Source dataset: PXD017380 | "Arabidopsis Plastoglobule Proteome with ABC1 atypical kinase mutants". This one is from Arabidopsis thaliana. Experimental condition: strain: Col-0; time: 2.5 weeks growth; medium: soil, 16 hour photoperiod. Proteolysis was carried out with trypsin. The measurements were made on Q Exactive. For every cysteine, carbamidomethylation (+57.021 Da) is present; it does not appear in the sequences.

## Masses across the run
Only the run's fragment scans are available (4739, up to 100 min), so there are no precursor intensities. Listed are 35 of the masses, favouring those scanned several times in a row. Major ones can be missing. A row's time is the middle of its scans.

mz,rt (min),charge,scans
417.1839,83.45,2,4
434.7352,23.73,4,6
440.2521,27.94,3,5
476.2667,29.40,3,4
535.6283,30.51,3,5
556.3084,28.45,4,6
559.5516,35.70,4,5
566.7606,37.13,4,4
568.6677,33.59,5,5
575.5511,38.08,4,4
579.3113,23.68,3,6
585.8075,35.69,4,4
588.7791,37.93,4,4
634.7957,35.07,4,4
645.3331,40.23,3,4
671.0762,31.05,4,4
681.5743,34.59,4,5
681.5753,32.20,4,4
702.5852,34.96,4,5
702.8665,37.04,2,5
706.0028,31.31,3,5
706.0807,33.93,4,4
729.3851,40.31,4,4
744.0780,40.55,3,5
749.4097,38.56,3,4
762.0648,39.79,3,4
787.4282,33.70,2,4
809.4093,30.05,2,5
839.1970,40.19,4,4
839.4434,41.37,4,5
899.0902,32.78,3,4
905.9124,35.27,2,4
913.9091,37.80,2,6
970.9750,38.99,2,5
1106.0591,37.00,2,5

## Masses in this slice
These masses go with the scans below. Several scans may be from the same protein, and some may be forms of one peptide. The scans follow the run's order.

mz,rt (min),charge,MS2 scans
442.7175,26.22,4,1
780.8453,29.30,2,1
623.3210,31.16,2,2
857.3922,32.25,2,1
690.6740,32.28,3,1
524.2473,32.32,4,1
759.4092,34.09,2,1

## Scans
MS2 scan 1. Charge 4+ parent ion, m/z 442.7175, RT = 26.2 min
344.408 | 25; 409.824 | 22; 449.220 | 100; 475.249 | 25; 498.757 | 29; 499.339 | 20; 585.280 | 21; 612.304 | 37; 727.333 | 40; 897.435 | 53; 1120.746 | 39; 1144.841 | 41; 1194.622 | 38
Candidate peptides:
1. ILDGSNGDVAVDHYHR - strong, 90%
Source protein: Beta-glucosidase 42 (BGLU42, Q9FIW4)
Peak identities: {"475.25": "y3", "612.30": "y4", "727.33": "y5", "897.44": "y7", "449.22": "y7++", "498.76": "y8++"}

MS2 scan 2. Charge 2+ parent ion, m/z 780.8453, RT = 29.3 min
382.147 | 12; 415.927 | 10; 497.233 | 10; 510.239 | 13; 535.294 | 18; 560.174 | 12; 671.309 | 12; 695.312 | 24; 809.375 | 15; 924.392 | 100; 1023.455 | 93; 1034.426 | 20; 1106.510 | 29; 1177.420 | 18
Candidate peptides:
1. GVSFM(ox)VDNCSTTAR - strong, 90%
Source protein: Ketol-acid reductoisomerase, chloroplastic (At3g58610, Q05758)
Peak identities: {"535.29": "y5", "695.31": "y6", "924.39": "y8", "1023.46": "y9"}

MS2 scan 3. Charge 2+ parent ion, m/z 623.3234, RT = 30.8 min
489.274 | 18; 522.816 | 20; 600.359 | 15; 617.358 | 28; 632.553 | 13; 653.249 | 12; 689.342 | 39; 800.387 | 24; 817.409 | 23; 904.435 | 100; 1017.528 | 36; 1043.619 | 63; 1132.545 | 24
Candidate peptides:
1. LDLSQAENVEK - very strong, 99%
Source protein: hypothetical protein (AT9943_LOCUS5793, A0A7G2E5H3)
Peak identities: {"489.27": "y4", "689.34": "y6", "817.41": "y7", "904.44": "y8", "1017.53": "y9", "1132.55": "y10", "800.39": "y7-NH3"}

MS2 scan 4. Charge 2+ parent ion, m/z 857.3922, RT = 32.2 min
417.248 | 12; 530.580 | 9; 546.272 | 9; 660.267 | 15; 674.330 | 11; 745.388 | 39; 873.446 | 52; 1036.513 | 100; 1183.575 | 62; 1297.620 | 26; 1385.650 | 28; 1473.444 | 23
Candidate peptides:
1. EAESNFYQAQELER - strong, 90%
Source protein: Beta-glucosidase 42 (BGLU42, Q9FIW4)
Peak identities: {"417.25": "y3", "745.39": "y6", "873.45": "y7", "1036.51": "y8", "1183.58": "y9", "1297.62": "y10", "660.27": "b6-H2O"}

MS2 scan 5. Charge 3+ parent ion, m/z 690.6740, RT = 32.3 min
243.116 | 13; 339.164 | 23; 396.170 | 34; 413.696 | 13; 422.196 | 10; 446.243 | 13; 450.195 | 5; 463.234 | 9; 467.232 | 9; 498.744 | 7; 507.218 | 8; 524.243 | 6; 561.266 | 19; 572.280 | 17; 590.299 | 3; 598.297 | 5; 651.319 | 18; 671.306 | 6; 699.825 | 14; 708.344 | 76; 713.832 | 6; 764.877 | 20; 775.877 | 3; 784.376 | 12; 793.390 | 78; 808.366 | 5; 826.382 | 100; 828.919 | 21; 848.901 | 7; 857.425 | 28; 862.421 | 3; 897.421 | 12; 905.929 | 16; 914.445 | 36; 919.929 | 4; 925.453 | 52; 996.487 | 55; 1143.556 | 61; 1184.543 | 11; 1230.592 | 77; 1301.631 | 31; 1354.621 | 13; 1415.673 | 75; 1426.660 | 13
Candidate peptides:
1. EINGAGINASFAVHQDVDGR - very strong, 99%
Source protein: Ketol-acid reductoisomerase, chloroplastic (At3g58610, Q05758)
Peak identities: {"446.24": "y4", "561.27": "y5", "826.38": "y7", "413.70": "y7++", "925.45": "y8", "463.23": "y8++", "996.49": "y9", "498.74": "y9++", "1143.56": "y10", "572.28": "y10++", "1230.59": "y11", "1301.63": "y12", "651.32": "y12++", "1415.67": "y13", "708.34": "y13++", "764.88": "y14++", "793.39": "y15++", "828.92": "y16++", "857.43": "y17++", "914.45": "y18++", "862.42": "b17++", "919.93": "b18++", "671.31": "y6-H2O", "808.37": "y7-H2O", "699.83": "y13-NH3++", "784.38": "y15-H2O++", "848.90": "y17-NH3++", "905.93": "y18-NH3++", "339.16": "b3-H2O", "467.23": "b5-H2O", "524.24": "b6-H2O"}

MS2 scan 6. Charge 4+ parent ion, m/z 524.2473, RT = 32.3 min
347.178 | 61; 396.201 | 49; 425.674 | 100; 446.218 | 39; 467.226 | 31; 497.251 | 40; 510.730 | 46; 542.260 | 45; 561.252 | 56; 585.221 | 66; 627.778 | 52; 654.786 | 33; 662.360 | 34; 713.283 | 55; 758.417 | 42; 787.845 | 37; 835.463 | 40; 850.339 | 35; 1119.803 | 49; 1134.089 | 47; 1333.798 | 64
Candidate peptides:
1. EINGAGINASFAVHQDVDGR with an aluminium ion in place of three protons (+23.958 Da); the site is not settled - weak, 40%
2. none of these - weak, 60%
Source protein: Ketol-acid reductoisomerase, chloroplastic (At3g58610, Q05758), if the peptide is right
Peak identities: {"585.22": "y5", "713.28": "y6", "850.34": "y7", "425.67": "y7++", "510.73": "y9++", "627.78": "y11++", "542.26": "b6", "654.79": "y12-NH3++", "467.23": "b5-H2O"}

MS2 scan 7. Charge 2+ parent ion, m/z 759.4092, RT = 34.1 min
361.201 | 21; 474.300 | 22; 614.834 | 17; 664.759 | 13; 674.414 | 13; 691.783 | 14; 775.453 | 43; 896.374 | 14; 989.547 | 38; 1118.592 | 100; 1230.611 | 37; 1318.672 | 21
Candidate peptides:
1. SLAQEDVTTVIVDK - strong, 90%
Source protein: Transcription factor GTE4 (GTE4, Q9LNC4)
Peak identities: {"474.30": "y4", "674.41": "y6", "775.45": "y7", "989.55": "y9", "1118.59": "y10", "614.83": "y11-H2O++"}

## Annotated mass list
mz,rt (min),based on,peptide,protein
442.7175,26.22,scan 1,ILDGSNGDVAVDHYHR,BGLU42
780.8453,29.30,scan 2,GVSFM(ox)VDNCSTTAR,At3g58610
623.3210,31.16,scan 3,LDLSQAENVEK,hypothetical protein (A0A7G2E5H3)
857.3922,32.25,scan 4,EAESNFYQAQELER,BGLU42
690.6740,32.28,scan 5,EINGAGINASFAVHQDVDGR,At3g58610
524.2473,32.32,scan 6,"EINGAGINASFAVHQDVDGR and an aluminium ion in place of three protons (+23.958 Da), position not fixed by the fragments (only a guess)","At3g58610, if the peptide is right"
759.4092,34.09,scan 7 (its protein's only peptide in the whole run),SLAQEDVTTVIVDK,GTE4 (rests on one peptide)

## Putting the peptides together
- Scans 1 and 4: 2 peptides of Beta-glucosidase 42 (BGLU42, Q9FIW4). These scans cover residues 60-75 and 329-342 of its 490 residues.
- Scans 2 and 5: 2 peptides of Ketol-acid reductoisomerase, chloroplastic (At3g58610, Q05758). These scans cover residues 261-280 and 503-516 of its 591 residues. Scan 6 may belong here too.